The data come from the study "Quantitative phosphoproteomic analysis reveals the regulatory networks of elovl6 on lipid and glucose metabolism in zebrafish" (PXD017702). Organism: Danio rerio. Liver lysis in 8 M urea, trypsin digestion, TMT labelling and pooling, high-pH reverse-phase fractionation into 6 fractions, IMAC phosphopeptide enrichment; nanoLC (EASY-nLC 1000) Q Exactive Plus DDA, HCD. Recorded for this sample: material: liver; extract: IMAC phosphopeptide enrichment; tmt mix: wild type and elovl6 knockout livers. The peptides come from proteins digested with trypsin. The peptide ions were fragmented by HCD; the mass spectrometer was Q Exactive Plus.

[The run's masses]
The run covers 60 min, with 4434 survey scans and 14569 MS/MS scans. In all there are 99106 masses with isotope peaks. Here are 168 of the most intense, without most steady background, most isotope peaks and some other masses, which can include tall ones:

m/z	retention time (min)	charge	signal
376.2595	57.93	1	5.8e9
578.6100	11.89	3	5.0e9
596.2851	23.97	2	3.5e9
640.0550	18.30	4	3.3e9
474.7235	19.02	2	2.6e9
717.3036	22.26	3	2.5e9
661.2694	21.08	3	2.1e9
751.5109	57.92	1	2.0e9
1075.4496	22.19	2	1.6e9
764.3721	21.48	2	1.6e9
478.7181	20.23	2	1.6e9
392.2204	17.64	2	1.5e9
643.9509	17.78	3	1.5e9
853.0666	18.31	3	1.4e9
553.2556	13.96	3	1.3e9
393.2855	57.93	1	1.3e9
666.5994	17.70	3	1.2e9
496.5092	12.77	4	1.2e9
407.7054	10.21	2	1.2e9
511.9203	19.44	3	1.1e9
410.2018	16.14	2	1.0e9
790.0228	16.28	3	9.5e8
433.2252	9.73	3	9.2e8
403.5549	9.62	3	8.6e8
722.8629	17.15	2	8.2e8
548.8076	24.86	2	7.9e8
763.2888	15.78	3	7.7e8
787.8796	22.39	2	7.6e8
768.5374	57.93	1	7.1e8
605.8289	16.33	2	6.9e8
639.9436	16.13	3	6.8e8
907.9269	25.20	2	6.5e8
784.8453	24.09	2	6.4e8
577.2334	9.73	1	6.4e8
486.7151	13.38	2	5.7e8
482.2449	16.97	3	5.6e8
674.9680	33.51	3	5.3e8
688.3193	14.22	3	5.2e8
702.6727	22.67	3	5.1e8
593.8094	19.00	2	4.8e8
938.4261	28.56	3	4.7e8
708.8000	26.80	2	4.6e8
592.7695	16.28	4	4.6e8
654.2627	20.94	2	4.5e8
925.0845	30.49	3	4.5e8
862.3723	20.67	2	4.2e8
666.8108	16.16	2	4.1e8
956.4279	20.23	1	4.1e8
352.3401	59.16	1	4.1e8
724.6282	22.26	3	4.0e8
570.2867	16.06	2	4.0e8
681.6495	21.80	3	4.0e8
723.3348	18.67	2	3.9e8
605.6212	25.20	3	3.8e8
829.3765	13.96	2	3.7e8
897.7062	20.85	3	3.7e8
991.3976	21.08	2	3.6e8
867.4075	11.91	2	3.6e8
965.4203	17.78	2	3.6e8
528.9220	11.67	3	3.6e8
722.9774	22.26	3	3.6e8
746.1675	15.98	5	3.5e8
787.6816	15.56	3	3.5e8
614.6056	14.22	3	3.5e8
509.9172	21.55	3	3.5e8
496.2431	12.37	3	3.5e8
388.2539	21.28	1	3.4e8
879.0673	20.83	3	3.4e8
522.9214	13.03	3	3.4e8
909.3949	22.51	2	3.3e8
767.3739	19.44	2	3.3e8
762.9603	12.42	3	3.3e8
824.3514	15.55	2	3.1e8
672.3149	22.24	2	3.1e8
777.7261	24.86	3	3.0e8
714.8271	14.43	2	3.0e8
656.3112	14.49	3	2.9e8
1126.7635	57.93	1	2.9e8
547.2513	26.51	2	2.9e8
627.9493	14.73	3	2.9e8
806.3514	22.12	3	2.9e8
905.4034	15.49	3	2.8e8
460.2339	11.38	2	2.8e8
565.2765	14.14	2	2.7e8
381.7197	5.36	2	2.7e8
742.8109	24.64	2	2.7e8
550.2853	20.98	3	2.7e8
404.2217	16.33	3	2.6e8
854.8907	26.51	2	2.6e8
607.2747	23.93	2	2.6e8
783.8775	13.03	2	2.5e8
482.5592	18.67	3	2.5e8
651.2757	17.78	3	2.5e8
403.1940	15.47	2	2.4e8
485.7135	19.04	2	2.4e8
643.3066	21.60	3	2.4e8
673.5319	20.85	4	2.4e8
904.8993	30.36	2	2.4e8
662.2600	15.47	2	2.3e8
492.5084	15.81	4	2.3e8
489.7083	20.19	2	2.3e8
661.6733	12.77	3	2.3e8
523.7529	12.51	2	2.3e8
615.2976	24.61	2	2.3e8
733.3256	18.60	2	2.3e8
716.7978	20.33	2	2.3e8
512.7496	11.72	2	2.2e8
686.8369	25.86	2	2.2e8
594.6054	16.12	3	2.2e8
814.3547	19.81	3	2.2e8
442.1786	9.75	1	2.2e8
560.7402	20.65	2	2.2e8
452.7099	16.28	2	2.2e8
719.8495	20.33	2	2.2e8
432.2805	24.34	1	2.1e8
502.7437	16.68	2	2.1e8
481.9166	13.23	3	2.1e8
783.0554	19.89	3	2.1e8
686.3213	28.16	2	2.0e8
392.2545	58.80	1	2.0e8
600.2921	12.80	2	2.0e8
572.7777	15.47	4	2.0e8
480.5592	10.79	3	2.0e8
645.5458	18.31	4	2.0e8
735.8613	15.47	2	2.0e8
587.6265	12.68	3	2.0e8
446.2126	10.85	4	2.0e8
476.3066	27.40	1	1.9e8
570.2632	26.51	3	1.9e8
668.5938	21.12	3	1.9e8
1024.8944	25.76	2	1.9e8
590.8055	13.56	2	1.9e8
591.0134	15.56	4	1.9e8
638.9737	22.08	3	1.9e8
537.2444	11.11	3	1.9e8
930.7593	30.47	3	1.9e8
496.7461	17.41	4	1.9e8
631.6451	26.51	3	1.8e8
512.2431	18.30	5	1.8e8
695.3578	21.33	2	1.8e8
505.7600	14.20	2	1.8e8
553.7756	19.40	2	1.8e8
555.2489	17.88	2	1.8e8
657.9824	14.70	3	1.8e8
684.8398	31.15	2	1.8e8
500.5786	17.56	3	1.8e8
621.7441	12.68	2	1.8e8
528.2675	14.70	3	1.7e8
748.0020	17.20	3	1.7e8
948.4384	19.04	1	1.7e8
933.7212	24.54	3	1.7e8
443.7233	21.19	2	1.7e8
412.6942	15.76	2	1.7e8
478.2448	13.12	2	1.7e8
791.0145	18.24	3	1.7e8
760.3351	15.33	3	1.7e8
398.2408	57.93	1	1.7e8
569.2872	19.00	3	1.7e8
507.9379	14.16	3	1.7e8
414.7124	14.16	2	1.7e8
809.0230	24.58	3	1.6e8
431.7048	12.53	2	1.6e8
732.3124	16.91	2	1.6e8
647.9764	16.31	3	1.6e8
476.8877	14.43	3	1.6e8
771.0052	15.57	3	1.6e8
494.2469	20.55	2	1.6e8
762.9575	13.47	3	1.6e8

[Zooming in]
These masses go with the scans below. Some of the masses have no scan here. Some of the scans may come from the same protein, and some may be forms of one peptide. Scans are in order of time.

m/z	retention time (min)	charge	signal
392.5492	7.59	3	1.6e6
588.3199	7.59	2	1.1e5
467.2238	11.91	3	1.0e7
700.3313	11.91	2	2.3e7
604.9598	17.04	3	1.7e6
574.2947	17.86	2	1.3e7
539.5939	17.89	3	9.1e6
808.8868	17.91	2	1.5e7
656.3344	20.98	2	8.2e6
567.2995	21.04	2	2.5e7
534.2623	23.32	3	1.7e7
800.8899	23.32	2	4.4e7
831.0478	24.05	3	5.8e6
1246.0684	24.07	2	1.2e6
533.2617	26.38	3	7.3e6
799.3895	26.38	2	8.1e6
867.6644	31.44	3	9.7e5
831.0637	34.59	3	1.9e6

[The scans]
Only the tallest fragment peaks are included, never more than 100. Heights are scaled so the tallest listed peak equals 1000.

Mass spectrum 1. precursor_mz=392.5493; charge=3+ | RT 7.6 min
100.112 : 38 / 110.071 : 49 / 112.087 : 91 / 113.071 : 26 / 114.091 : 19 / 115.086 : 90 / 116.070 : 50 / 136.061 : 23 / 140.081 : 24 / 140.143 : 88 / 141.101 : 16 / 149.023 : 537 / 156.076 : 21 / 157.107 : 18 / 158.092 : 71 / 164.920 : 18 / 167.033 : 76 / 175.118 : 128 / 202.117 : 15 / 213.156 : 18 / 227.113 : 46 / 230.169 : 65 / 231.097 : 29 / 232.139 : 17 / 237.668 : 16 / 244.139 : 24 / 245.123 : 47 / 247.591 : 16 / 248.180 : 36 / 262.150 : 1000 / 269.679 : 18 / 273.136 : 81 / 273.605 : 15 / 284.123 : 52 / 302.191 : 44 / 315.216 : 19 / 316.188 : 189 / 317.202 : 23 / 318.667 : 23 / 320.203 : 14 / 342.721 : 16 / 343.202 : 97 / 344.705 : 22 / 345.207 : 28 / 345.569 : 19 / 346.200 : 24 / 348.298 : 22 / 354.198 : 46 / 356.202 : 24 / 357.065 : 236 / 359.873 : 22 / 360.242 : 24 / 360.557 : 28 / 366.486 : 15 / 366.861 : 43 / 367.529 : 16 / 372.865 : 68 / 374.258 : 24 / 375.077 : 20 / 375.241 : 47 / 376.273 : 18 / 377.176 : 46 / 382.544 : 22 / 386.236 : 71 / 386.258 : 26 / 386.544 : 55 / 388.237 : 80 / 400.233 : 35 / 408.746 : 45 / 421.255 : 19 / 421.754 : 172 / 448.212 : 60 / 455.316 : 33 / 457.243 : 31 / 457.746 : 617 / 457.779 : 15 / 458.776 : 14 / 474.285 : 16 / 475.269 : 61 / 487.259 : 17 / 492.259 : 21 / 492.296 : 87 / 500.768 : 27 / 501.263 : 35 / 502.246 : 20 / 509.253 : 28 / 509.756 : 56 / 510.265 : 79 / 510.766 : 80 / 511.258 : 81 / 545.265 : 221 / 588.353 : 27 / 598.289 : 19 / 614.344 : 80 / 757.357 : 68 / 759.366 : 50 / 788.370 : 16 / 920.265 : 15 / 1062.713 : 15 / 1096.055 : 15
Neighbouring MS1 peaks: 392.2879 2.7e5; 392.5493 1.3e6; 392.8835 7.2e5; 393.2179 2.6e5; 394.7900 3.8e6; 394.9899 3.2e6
Ranking:
1) [+229.1629]-SASRPADSR 99%
Labelled peaks: 262.150 y2, 457.746 b7^2, 545.265 y5, 316.188 b4^2, 175.118 y1, 112.087 R-NH3 immonium, 273.136 y5^2, 614.344 b4-NH3, 388.237 b2, 158.092 y1-NH3, 230.169 cleaved tag, 475.269 b3, 448.212 y4, 386.544 p-H2O^3, 284.123 internal PAD, 245.123 y2-NH3, 377.176 y3, 501.263 b8^2, 400.233 b6^2, 360.242 a2, 356.202 b5-NH3^2, 244.139 y2-H2O, 317.202 b1, 492.259 b8-H2O^2, 157.107 y1-H2O

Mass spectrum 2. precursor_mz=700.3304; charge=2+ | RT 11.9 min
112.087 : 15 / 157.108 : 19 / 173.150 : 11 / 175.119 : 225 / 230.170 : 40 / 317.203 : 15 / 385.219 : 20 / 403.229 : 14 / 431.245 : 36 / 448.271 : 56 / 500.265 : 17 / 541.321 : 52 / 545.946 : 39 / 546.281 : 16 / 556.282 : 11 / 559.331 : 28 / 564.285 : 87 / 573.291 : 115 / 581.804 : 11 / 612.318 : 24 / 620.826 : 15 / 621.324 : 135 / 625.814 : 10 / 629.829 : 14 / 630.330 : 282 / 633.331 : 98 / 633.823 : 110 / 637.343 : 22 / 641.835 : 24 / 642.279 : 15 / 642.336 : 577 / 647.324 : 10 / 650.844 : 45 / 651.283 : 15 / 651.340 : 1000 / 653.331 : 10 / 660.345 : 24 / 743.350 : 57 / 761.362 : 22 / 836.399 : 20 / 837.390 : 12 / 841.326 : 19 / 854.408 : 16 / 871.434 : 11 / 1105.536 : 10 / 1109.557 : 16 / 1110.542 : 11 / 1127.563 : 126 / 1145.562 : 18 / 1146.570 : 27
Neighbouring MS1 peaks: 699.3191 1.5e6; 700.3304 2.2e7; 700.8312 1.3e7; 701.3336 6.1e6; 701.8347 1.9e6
Ranking:
1) [+229.1629]-SNS[+79.9663]QDRLDR 90%
Labelled peaks: 651.340 p-H3PO4^2, 175.119 y1, 1127.563 b8-H3PO4, 564.285 b8-H3PO4^2, 743.350 b5-H3PO4, 541.321 y4-H2O, 230.170 cleaved tag, 431.245 b2, 559.331 y4, 385.219 y3-H2O, 841.326 b5, 157.108 y1-H2O, 500.265 b3-H3PO4, 317.203 b1, 112.087 R-NH3 immonium, 403.229 y3, 871.434 y7-H3PO4

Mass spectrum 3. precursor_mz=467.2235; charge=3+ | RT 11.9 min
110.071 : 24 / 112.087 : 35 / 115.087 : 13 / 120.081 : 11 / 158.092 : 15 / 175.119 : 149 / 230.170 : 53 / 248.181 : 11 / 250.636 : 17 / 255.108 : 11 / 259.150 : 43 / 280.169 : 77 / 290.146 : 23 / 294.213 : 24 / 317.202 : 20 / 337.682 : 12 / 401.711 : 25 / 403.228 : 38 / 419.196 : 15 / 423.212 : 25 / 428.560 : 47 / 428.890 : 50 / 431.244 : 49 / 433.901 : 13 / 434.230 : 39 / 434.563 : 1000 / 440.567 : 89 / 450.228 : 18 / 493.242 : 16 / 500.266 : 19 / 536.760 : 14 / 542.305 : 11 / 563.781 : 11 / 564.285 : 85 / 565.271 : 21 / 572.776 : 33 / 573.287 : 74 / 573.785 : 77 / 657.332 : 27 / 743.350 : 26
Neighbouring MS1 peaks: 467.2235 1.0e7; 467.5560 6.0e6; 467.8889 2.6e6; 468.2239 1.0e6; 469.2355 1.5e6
The same neutral mass as scan 2, in a different charge state and at about the same time. Recurring here: scan 2's b1, b2, y1 and y3.
Ranking:
1) [+229.1629]-SNS[+79.9663]QDRLDR 99%
Labelled peaks: 434.563 p-H3PO4^3, 175.119 y1, 564.285 b8-H3PO4^2, 280.169 y4^2, 230.170 cleaved tag, 431.244 b2, 403.228 y3, 112.087 R-NH3 immonium, 657.332 y5-NH3, 743.350 b5-H3PO4, 401.711 y6^2, 290.146 y2, 317.202 b1, 500.266 b3-H3PO4, 450.228 b6-H3PO4^2, 493.242 y8-H3PO4^2, 158.092 y1-NH3, 337.682 y5^2, 542.305 y4-NH3

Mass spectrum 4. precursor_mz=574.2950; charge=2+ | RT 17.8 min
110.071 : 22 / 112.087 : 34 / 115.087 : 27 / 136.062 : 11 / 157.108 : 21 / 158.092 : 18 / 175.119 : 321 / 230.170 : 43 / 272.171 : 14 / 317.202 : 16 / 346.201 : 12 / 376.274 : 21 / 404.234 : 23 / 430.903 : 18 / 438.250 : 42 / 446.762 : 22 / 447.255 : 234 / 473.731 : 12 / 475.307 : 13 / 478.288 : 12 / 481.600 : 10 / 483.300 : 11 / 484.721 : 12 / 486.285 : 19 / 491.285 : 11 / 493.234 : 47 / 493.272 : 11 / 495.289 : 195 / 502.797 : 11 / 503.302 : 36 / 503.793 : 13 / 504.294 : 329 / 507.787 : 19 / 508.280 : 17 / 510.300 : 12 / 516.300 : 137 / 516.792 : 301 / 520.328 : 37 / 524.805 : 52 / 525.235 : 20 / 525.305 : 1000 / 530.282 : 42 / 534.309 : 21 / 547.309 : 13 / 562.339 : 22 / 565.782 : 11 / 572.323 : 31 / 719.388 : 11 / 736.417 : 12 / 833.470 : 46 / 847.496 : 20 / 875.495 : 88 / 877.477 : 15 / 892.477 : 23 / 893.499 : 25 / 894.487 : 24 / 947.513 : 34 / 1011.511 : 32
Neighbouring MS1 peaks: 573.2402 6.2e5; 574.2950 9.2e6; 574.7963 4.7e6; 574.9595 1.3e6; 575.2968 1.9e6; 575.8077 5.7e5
Ranking:
1) [+229.1629]-SSVS[+79.9663]FRR 70%
2) other 30%
Labelled peaks: 525.305 p-H3PO4^2, 175.119 y1, 875.495 b6-H3PO4, 230.170 cleaved tag, 438.250 b6-H3PO4^2, 503.302 b3, 112.087 R-NH3 immonium, 572.323 b4-H3PO4, 404.234 b2, 157.108 y1-H2O, 158.092 y1-NH3, 317.202 b1, 547.309 y4-H3PO4, 475.307 a3, 478.288 y3, 565.782 p-NH3^2, 719.388 b5-H3PO4

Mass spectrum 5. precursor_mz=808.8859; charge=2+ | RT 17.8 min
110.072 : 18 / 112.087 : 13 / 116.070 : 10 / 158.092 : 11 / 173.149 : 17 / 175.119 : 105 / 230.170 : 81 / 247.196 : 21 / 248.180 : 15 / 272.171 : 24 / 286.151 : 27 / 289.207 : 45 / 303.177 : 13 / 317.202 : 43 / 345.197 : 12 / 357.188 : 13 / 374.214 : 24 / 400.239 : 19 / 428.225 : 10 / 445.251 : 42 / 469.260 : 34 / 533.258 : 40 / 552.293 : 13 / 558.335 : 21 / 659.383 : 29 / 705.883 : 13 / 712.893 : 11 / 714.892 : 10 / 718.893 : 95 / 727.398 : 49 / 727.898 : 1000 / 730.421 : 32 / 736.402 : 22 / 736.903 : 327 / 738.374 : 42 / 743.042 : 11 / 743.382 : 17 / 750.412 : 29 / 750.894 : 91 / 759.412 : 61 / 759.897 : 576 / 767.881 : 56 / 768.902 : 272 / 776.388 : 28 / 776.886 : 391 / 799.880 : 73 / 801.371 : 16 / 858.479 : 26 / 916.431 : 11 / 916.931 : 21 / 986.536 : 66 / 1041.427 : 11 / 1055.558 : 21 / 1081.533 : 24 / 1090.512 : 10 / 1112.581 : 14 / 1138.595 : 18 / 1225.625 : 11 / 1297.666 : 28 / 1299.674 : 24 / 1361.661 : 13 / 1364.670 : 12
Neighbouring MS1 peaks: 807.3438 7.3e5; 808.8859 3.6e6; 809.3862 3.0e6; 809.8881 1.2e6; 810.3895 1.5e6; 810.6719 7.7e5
Ranking:
1) [+229.1629]-SM[+15.9949]S[+79.9663]QQATIAAQR 98%
Labelled peaks: 759.897 p-H3PO4^2, 776.886 p-CH4SO^2, 175.119 y1, 230.170 cleaved tag, 799.880 p-H2O^2, 986.536 y9, 289.207 a1, 317.202 b1, 445.251 y4, 533.258 b3-H3PO4, 730.421 y7, 659.383 y6, 286.151 y2-NH3, 858.479 y8, 374.214 y3, 1055.558 y10-H3PO4, 558.335 y5, 400.239 b2-CH4SO, 112.087 R-NH3 immonium, 357.188 y3-NH3, 303.177 y2, 1041.427 b7-H2O, 158.092 y1-NH3, 428.225 y4-NH3

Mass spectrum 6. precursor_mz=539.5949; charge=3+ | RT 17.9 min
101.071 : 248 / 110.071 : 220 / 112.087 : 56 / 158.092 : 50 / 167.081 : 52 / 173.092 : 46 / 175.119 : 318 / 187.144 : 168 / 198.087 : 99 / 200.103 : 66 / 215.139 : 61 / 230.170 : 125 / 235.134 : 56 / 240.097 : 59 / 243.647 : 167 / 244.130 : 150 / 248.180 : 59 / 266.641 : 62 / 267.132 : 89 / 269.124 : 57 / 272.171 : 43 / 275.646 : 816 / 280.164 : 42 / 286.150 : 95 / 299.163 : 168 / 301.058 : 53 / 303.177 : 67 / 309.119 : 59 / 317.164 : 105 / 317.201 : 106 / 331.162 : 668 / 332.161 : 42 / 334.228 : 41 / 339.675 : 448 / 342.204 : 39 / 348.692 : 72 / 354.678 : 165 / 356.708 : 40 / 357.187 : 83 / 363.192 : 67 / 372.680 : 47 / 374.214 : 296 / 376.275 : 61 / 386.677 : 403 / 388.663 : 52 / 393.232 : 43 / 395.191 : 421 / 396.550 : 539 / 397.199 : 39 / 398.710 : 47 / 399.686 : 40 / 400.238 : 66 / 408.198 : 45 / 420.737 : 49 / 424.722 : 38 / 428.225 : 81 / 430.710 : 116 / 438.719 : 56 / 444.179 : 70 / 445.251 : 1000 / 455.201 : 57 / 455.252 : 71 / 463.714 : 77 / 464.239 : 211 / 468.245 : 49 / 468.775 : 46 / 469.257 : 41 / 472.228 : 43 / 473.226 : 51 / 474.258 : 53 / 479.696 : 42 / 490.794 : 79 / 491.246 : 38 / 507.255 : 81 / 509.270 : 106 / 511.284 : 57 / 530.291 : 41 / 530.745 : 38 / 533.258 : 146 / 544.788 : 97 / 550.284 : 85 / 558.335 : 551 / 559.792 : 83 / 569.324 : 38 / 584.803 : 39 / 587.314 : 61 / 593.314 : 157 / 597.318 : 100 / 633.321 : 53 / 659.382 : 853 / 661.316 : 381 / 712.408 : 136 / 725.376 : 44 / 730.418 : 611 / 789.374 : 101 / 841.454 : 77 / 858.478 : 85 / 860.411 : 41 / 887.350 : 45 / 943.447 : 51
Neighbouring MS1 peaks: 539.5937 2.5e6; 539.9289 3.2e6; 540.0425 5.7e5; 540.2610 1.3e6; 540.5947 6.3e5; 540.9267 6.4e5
Same neutral mass as scan 5, at another charge and at about the same time. Shared peaks include scan 5's y1, y2, y3, y4, y5, y6, y7 and y8.
Ranking:
1) [+229.1629]-SM[+15.9949]S[+79.9663]QQATIAAQR 99%
Labelled peaks: 445.251 y4, 659.382 y6, 730.418 y7, 558.335 y5, 661.316 b4-H3PO4, 175.119 y1, 374.214 y3, 101.071 Q immonium, 464.239 b2, 533.258 b3-H3PO4, 712.408 y7-H2O, 230.170 cleaved tag, 317.201 b1, 789.374 b5-H3PO4, 286.150 y2-NH3, 858.478 y8, 357.187 y3-NH3, 428.225 y4-NH3, 841.454 y8-NH3, 303.177 y2, 400.238 b2-CH4SO, 112.087 R-NH3 immonium, 158.092 y1-NH3, 420.737 y8-H2O^2, 887.350 b5, 860.411 b6-H3PO4, 356.708 y7-H2O^2

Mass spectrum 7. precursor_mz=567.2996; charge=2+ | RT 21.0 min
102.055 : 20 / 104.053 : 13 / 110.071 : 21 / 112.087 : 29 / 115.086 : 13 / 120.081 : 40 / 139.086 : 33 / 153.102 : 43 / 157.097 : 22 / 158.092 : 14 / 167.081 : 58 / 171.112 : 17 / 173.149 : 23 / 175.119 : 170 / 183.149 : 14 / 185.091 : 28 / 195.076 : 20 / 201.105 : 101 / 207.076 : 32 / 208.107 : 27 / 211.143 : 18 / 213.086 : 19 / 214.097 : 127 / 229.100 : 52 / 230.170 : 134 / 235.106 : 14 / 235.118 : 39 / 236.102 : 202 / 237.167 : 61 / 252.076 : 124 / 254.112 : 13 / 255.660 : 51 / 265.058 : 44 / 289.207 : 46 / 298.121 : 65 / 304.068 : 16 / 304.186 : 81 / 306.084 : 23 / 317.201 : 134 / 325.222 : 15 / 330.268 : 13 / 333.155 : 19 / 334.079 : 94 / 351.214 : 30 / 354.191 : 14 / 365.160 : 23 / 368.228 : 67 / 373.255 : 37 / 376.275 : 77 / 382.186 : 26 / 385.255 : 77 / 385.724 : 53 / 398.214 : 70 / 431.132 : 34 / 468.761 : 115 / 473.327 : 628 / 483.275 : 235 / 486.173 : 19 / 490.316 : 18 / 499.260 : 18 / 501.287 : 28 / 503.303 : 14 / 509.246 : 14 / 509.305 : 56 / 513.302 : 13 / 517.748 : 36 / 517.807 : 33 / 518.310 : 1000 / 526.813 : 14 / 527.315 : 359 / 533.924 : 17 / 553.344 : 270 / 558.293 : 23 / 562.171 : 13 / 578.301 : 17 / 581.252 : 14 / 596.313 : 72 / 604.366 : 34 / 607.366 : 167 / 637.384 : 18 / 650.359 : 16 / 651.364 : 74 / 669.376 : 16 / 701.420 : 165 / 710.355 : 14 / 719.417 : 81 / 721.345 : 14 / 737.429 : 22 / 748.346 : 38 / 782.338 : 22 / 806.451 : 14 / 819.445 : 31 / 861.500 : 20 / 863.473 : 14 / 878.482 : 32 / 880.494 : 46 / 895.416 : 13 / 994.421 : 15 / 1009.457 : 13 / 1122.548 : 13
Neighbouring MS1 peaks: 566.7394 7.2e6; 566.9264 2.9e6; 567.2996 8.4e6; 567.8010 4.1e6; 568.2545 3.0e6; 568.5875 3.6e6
Ranking:
1) [+229.1629]-SPS[+79.9663]PAPLR 80%
2) [+229.1629]-S[+79.9663]PSPAPLR 5%
The doubt is over which residue is modified.
Labelled peaks for the leading candidate: 518.310 p-H3PO4^2, 553.344 y5, 483.275 b3-H3PO4, 175.119 y1, 230.170 cleaved tag, 317.201 b1, 719.417 y7-H3PO4, 385.255 y3, 651.364 b5-H3PO4, 368.228 y3-NH3, 289.207 a1, 112.087 R-NH3 immonium, 558.293 p-H2O^2, 861.500 b7-H3PO4, 581.252 b3, 158.092 y1-NH3

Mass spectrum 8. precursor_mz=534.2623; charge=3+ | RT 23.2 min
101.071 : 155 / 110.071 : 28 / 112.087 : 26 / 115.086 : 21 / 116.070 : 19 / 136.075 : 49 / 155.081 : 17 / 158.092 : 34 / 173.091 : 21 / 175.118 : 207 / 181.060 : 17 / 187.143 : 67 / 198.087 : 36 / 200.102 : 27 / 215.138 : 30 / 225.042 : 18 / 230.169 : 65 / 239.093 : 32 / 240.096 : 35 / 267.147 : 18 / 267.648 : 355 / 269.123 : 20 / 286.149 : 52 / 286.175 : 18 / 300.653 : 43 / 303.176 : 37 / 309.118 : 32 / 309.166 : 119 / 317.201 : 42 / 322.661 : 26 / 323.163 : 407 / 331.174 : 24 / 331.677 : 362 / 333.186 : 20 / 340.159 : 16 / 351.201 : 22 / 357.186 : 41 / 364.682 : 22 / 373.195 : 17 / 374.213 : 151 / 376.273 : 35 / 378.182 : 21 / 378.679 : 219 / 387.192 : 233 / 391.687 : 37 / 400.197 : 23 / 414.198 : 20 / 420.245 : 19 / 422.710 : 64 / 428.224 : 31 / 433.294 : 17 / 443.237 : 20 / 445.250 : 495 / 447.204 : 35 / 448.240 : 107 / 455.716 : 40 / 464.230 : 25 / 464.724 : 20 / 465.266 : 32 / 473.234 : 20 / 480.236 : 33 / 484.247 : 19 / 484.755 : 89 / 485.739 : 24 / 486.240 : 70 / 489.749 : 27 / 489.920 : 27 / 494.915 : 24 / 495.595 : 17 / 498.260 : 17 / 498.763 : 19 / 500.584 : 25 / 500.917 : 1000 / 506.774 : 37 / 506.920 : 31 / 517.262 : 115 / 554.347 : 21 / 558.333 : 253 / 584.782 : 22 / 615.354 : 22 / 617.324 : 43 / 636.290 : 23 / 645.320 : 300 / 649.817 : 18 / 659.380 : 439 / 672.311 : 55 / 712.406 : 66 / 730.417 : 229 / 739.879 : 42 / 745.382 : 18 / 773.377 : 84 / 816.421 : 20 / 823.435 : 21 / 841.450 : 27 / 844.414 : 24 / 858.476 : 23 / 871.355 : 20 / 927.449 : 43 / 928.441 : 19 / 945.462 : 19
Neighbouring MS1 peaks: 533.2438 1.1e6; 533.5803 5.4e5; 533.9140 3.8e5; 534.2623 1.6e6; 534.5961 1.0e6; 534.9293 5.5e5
Against scan 5, this peptide measures about 15.99 Da lighter. Shared peaks include scan 5's y1, y2, y3, y4, y5, y6, y7 and y8.
Ranking:
1) [+229.1629]-SMS[+79.9663]QQATIAAQR 99%
Labelled peaks: 445.250 y4, 659.380 y6, 645.320 b4-H3PO4, 558.333 y5, 730.417 y7, 175.118 y1, 101.071 Q immonium, 374.213 y3, 517.262 b3-H3PO4, 448.240 b2, 773.377 b5-H3PO4, 712.406 y7-H2O, 230.169 cleaved tag, 286.149 y2-NH3, 317.201 b1, 357.186 y3-NH3, 303.176 y2, 158.092 y1-NH3, 428.224 y4-NH3, 841.450 y8-NH3, 112.087 R-NH3 immonium, 844.414 b6-H3PO4, 858.476 y8, 871.355 b5, 420.245 a2, 945.462 b7-H3PO4, 286.175 internal ATI

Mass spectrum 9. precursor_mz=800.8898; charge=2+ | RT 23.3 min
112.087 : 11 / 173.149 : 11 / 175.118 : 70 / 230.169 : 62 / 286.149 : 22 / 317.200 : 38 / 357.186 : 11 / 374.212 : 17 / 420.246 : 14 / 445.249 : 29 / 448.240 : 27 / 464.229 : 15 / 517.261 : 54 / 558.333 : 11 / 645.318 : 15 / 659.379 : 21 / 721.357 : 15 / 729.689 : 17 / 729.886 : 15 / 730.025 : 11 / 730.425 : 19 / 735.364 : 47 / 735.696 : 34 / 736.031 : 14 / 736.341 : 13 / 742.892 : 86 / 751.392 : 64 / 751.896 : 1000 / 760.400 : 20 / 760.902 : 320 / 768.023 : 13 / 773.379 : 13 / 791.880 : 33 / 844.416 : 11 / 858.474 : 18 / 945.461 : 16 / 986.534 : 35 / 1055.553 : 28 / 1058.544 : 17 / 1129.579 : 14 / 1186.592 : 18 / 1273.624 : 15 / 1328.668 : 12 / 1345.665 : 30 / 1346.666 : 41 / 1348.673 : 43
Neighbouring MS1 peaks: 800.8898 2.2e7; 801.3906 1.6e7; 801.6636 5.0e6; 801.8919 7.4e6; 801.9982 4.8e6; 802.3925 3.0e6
The same neutral mass as scan 8, in a different charge state and at about the same time. Shared peaks include that scan's b1, b2, y1, y3, y4, y5, y6 and y8.
Ranking:
1) [+229.1629]-SMS[+79.9663]QQATIAAQR 99%
Labelled peaks: 751.896 p-H3PO4^2, 175.118 y1, 230.169 cleaved tag, 517.261 b3-H3PO4, 317.200 b1, 986.534 y9, 791.880 p-H2O^2, 445.249 y4, 1055.553 y10-H3PO4, 448.240 b2, 286.149 y2-NH3, 659.379 y6, 858.474 y8, 1186.592 y11-H3PO4, 374.212 y3, 1058.544 b8-H3PO4, 945.461 b7-H3PO4, 645.318 b4-H3PO4, 420.246 a2, 1129.579 b9-H3PO4, 773.379 b5-H3PO4, 1328.668 b11-H3PO4, 558.333 y5, 112.087 R-NH3 immonium, 844.416 b6-H3PO4, 357.186 y3-NH3

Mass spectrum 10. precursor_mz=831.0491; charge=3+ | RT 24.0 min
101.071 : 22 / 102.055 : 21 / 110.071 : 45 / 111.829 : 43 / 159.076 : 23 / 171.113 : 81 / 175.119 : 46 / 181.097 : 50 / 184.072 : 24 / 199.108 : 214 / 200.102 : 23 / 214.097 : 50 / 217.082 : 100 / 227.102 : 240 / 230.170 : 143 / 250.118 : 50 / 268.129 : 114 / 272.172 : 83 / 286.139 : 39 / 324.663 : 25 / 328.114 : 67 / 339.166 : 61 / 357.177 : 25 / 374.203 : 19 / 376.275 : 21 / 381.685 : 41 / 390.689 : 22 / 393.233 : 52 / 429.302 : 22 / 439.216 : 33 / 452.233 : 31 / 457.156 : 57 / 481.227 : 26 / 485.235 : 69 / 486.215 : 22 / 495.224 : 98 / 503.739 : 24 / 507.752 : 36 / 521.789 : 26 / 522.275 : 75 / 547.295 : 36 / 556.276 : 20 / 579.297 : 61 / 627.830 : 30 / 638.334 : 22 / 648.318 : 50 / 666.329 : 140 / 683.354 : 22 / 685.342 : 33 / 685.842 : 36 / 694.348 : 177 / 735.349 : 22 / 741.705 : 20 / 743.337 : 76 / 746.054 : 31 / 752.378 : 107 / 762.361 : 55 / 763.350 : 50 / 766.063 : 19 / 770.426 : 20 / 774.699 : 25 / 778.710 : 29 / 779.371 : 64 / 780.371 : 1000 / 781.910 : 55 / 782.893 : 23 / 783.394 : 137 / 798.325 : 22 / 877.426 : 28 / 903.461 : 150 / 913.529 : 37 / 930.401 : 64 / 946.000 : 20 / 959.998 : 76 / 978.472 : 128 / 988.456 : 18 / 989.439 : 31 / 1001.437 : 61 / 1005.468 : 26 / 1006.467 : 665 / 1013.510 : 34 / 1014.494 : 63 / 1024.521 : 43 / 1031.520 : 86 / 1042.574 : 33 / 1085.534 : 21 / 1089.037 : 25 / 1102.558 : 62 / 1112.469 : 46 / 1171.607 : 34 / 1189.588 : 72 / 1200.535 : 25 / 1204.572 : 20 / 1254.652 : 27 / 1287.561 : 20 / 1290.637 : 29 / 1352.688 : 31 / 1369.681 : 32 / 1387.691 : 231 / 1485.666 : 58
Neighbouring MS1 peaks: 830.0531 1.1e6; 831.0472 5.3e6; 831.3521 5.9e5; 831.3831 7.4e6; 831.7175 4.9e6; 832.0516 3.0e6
Ranking:
1) [+229.1629]-YEGSNPEPTSAQAK[+229.1629]EET[+79.9663]D 99%
Labelled peaks: 780.371 b5, 1006.467 b7, 227.102 internal PE, 1387.691 y11-H3PO4, 199.108 internal PT, 694.348 y11-H3PO4^2, 903.461 y6-H3PO4, 230.170 cleaved tag, 666.329 b4, 978.472 a7, 268.129 internal PTS-H2O, 752.378 a5, 217.082 y2-H3PO4, 1031.520 y7-H3PO4, 171.113 internal PT-CO, 743.337 y11^2, 959.998 b14^2, 522.275 b2, 1189.588 y9-H3PO4, 485.235 internal PTSAQ, 930.401 y5, 1102.558 y8-H3PO4, 579.297 b3, 1001.437 y6, 1485.666 y11, 762.361 b5-H2O, 393.233 b1, 648.318 b4-H2O, 763.350 b5-NH3, 181.097 internal PT-H2O, 1112.469 y7-NH3, 1024.521 b15^2, 286.139 internal PTS, 989.439 b7-NH3, 452.233 y6-H3PO4^2, 1290.637 y10-H3PO4, 877.426 b6, 357.177 internal PTSA, 1200.535 y8, 1089.037 b16^2, 200.102 internal AQ, 159.076 internal SA, 429.302 internal AK[+229.1629], 101.071 Q immonium, 638.334 a4, 102.055 E immonium, 1204.572 b9, 1287.561 y9, 556.276 internal PTSAQA, 988.456 b7-H2O

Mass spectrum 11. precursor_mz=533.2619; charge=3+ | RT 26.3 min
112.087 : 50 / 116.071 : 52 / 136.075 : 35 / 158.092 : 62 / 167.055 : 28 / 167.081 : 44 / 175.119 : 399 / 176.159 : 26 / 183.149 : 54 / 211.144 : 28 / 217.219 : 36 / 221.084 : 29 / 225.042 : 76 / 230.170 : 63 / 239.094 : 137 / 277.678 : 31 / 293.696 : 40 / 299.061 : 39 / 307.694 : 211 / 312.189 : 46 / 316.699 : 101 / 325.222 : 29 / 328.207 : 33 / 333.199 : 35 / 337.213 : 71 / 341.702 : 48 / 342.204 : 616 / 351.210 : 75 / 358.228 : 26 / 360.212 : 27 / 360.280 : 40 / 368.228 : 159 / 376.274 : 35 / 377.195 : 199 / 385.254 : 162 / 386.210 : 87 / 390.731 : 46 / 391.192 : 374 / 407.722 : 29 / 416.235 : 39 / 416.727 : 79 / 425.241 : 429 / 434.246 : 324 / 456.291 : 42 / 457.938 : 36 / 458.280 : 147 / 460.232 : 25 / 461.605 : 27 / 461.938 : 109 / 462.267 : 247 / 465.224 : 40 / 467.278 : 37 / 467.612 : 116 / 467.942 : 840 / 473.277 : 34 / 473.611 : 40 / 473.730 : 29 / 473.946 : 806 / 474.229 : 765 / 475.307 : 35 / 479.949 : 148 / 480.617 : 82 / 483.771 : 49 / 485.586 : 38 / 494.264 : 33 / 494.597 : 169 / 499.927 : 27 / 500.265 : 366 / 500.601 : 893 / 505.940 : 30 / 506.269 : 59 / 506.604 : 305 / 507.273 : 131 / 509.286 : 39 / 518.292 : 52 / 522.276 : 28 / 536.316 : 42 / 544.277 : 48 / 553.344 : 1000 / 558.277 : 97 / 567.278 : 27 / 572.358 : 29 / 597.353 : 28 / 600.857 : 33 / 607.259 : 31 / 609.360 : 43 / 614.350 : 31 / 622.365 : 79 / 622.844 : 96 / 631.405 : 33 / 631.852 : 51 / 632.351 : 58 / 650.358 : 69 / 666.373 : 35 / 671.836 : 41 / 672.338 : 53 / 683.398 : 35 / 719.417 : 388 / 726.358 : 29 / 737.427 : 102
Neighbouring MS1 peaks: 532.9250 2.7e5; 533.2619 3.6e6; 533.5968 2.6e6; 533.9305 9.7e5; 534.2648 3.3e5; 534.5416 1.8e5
Ranking:
1) [+229.1629]-LDRS[+79.9663]PS[+79.9663]PAPLR 99%
Labelled peaks: 553.344 y5, 500.601 p-H3PO4^3, 474.229 b6-H3PO4^2, 342.204 b4-H3PO4^2, 175.119 y1, 719.417 y7-H3PO4, 391.192 b4^2, 307.694 b3^2, 385.254 y3, 368.228 y3-NH3, 458.280 b2, 558.277 b8-H3PO4^2, 622.365 y6-H3PO4, 230.170 cleaved tag, 158.092 y1-NH3, 183.149 internal PL-CO, 112.087 R-NH3 immonium, 390.731 b5-H3PO4^2, 536.316 y5-NH3, 456.291 y4, 683.398 b4-H3PO4, 607.259 b8^2, 211.144 internal PL, 597.353 b3-NH3, 360.212 y7-H3PO4^2

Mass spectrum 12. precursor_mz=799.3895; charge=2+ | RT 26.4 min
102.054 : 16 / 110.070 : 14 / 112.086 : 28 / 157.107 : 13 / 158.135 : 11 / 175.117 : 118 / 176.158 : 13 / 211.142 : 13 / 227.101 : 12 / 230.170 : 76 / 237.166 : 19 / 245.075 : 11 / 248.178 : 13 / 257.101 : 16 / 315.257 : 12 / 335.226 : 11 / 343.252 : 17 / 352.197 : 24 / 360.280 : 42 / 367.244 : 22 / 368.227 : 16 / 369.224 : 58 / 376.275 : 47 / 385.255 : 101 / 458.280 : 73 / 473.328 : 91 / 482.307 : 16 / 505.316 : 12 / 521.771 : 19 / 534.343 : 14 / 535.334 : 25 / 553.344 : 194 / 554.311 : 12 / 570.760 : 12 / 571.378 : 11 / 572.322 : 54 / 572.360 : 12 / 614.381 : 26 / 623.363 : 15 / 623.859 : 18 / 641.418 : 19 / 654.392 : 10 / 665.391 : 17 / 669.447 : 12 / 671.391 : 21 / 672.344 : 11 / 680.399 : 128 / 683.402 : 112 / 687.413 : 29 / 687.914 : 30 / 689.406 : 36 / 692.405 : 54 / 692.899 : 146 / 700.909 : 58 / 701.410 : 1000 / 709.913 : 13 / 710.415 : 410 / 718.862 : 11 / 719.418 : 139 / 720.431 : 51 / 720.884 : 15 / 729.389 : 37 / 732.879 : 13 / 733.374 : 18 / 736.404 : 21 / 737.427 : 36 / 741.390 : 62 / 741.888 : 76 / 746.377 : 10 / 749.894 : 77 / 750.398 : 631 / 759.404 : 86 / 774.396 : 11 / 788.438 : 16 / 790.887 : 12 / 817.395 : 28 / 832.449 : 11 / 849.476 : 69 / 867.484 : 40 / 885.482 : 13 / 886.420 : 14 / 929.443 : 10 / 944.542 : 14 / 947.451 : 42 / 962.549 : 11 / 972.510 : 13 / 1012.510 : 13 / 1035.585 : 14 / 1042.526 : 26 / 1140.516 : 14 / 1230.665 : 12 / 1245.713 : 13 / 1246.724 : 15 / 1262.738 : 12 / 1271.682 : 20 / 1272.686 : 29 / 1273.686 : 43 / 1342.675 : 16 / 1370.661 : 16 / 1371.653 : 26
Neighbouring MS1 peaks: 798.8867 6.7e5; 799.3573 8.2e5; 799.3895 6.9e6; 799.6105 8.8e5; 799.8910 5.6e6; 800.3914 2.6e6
The same neutral mass as scan 11, in a different charge state and at about the same time. Shared peaks include scan 11's b2, y1, y3 and y5.
Ranking:
1) [+229.1629]-LDRS[+79.9663]PS[+79.9663]PAPLR 99%
Labelled peaks: 750.398 p-H3PO4^2, 553.344 y5, 719.418 y7-H3PO4, 175.117 y1, 683.402 b4-H3PO4, 385.255 y3, 230.170 cleaved tag, 458.280 b2, 947.451 b6-H3PO4, 817.395 y7, 112.086 R-NH3 immonium, 1042.526 y9-H3PO4, 614.381 b3, 367.244 y3-H2O, 343.252 b1, 368.227 y3-NH3, 886.420 y8-H3PO4, 157.107 y1-H2O, 315.257 a1

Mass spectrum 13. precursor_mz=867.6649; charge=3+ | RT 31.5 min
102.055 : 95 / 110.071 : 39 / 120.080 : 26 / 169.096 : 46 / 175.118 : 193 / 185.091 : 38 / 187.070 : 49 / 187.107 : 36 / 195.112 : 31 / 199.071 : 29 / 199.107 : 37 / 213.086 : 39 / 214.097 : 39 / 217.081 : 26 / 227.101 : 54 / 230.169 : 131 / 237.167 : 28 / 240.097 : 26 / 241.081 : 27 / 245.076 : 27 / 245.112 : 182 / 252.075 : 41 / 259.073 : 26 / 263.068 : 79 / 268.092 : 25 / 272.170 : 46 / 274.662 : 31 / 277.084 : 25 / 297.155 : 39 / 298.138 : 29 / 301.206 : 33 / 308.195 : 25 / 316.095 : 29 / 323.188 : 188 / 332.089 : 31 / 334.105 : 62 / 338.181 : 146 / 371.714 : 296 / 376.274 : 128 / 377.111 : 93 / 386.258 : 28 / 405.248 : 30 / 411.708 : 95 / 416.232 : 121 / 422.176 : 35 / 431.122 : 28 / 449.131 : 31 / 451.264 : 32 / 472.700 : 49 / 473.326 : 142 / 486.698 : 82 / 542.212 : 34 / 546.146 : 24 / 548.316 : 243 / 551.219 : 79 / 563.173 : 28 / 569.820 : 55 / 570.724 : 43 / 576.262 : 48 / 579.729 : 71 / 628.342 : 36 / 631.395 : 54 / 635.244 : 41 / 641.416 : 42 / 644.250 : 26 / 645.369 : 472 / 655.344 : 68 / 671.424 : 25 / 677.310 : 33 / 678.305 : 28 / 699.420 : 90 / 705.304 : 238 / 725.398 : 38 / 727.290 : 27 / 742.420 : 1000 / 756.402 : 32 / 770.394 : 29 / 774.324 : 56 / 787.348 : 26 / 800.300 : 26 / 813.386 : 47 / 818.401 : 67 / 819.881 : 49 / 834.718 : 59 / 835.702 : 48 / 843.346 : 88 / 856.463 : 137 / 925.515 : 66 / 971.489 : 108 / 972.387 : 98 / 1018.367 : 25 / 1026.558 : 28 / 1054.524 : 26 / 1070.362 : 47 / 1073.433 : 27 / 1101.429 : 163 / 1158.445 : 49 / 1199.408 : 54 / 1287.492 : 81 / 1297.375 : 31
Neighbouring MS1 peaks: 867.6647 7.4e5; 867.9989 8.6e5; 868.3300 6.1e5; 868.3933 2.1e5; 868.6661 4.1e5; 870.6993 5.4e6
Ranking:
1) [+229.1629]-ADC[+57.0215]ES[+79.9663]S[+79.9663]EEGEM[+15.9949]DNPPPIYR 99%
Labelled peaks: 742.420 y6, 645.369 y5, 371.714 y6^2, 548.316 y4, 705.304 b4, 175.118 y1, 323.188 y5^2, 338.181 y2, 856.463 y7, 230.169 cleaved tag, 416.232 b2, 971.489 y8, 102.055 E immonium, 377.111 internal M[+15.9949]DN, 263.068 internal M[+15.9949]D, 334.105 internal GEM[+15.9949], 774.324 b5-H3PO4, 1199.408 b8-H3PO4, 187.070 internal EG, 576.262 b3, 1070.362 b7-H3PO4, 725.398 y6-NH3, 628.342 y5-NH3, 677.310 a4, 301.206 b1, 451.264 y3, 274.662 y4^2, 195.112 internal PP, 449.131 internal GEM[+15.9949]D, 1297.375 b8, 405.248 internal PPPI, 316.095 internal GEM[+15.9949]-H2O, 259.073 internal EM[+15.9949]-H2O, 1054.524 y9-CH4SO, 277.084 internal EM[+15.9949], 308.195 internal PPI

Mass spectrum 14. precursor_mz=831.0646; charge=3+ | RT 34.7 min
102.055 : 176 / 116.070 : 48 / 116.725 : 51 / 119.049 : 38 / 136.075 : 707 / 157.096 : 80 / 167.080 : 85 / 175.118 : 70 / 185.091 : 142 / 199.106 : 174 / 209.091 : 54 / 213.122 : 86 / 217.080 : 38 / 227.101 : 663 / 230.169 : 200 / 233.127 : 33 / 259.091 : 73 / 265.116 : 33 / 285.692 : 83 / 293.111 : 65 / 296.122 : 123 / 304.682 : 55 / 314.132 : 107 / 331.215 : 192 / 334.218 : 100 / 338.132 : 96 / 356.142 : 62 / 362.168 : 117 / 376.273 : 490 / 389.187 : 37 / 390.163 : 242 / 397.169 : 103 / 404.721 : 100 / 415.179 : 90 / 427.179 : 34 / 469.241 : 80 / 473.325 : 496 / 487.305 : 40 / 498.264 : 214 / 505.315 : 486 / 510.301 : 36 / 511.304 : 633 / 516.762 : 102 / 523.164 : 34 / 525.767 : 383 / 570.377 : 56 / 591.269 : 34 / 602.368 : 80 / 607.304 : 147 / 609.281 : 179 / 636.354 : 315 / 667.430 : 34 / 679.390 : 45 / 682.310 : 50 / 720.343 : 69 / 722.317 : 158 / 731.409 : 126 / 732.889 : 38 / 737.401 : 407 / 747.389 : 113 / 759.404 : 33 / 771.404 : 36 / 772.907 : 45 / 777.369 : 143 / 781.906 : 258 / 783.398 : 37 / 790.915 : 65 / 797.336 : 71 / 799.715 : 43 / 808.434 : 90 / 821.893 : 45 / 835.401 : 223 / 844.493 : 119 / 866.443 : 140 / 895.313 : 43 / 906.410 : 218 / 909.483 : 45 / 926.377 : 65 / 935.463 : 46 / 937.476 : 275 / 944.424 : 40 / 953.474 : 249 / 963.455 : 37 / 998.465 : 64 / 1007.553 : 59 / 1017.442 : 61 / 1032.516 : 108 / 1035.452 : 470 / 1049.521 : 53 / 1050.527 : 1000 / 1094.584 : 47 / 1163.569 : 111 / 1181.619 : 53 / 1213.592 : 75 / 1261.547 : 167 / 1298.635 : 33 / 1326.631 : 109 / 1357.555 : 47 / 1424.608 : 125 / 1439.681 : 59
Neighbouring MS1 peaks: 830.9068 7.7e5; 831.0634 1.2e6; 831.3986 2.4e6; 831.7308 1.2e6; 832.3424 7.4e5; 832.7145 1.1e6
Ranking: none found

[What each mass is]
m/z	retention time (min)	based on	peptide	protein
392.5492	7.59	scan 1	[+229.1629]-SASRPADSR	tjp2a
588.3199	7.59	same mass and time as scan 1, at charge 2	[+229.1629]-SASRPADSR	tjp2a
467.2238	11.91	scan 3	[+229.1629]-SNS[+79.9663]QDRLDR	tjp2a
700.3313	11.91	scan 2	[+229.1629]-SNS[+79.9663]QDRLDR	tjp2a
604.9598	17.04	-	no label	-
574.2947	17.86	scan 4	[+229.1629]-SSVS[+79.9663]FRR (uncertain)	-
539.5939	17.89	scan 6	[+229.1629]-SM[+15.9949]S[+79.9663]QQATIAAQR	vps26b
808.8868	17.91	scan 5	[+229.1629]-SM[+15.9949]S[+79.9663]QQATIAAQR	vps26b
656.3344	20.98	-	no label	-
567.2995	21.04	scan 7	[+229.1629]-SPS[+79.9663]PAPLR (site uncertain)	tjp2a
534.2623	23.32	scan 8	[+229.1629]-SMS[+79.9663]QQATIAAQR	vps26b
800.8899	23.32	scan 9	[+229.1629]-SMS[+79.9663]QQATIAAQR	vps26b
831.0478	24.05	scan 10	[+229.1629]-YEGSNPEPTSAQAK[+229.1629]EET[+79.9663]D	vps26b
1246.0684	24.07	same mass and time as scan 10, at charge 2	[+229.1629]-YEGSNPEPTSAQAK[+229.1629]EET[+79.9663]D	vps26b
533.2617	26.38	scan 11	[+229.1629]-LDRS[+79.9663]PS[+79.9663]PAPLR	tjp2a
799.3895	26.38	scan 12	[+229.1629]-LDRS[+79.9663]PS[+79.9663]PAPLR	tjp2a
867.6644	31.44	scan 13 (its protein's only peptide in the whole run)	[+229.1629]-ADC[+57.0215]ES[+79.9663]S[+79.9663]EEGEM[+15.9949]DNPPPIYR	hnf1a (rests on one peptide)
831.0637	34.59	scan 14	no label	-

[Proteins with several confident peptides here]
- Scans 1, 2, 3, 7, 11 and 12: 4 peptides of Tight junction protein ZO-2a isoform X1 (tjp2a, A0A8M3B637). These scans cover residues 379-395 and 1107-1115 of its 1280 residues.
- Scans 5, 6, 8, 9 and 10: 2 peptides of Vacuolar protein sorting-associated protein 26B (vps26b, Q7ZV03). These scans cover residues 302-331 of its 331 residues.